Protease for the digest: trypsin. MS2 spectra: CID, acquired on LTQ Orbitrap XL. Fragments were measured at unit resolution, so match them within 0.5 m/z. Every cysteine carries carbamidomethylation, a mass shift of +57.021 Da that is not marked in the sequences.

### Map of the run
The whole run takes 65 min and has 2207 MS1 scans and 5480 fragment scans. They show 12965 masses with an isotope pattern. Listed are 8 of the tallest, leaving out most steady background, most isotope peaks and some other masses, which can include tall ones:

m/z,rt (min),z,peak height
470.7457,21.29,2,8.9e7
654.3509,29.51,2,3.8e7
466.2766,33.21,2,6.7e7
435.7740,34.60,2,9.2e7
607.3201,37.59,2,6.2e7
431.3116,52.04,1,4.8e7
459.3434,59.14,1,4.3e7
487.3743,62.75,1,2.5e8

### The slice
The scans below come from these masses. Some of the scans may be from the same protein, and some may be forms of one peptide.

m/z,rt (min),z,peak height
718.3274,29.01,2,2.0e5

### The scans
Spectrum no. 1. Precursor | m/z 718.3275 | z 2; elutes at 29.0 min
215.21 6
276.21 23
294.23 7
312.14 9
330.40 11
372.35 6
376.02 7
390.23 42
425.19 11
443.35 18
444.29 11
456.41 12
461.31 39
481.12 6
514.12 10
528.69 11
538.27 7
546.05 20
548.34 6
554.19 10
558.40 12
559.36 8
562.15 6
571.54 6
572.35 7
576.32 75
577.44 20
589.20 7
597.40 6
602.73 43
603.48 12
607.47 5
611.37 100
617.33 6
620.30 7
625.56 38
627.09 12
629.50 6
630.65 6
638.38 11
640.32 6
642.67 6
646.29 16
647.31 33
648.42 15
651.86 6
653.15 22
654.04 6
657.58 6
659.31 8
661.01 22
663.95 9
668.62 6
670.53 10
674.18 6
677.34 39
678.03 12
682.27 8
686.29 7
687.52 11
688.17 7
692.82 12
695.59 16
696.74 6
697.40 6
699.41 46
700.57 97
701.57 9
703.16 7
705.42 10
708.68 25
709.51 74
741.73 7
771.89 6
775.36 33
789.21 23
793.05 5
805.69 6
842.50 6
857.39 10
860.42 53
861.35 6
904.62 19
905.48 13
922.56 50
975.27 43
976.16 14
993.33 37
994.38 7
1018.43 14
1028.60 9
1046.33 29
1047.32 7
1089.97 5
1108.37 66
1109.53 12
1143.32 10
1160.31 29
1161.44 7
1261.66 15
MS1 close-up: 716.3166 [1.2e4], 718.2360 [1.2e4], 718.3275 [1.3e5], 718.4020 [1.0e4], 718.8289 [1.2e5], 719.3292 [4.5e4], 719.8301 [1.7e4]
Fragment matches: y(2) 276.21 | y(3) 390.23 | y(8) 922.56 | y(9) 993.33 | y(10) 1108.37 | y(11)++ 611.37 | y(12)++ 661.01 | b(2) 215.21 | b(4) 443.35 | b(5) 514.12 | b(10) 1046.33 | b(11) 1160.31 | y(6)-NH3 646.29 | b(4)-H2O 425.19 | b(6)-H2O 627.09 | b(11)-NH3 1143.32 | p-H2O++ 709.51 | y(9) isotope 994.38 | b(10) isotope 1047.32 | y(10) isotope 1109.53 | b(11) isotope 1161.44
Likeliest peptide: DVLDAMQADSNTR, 99%

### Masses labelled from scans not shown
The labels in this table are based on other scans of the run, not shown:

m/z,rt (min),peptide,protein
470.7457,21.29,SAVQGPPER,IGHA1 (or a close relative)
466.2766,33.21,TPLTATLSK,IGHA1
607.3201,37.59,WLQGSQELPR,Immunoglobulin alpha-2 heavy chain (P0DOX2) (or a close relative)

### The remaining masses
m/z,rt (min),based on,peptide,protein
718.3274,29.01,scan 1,DVLDAMQADSNTR,-
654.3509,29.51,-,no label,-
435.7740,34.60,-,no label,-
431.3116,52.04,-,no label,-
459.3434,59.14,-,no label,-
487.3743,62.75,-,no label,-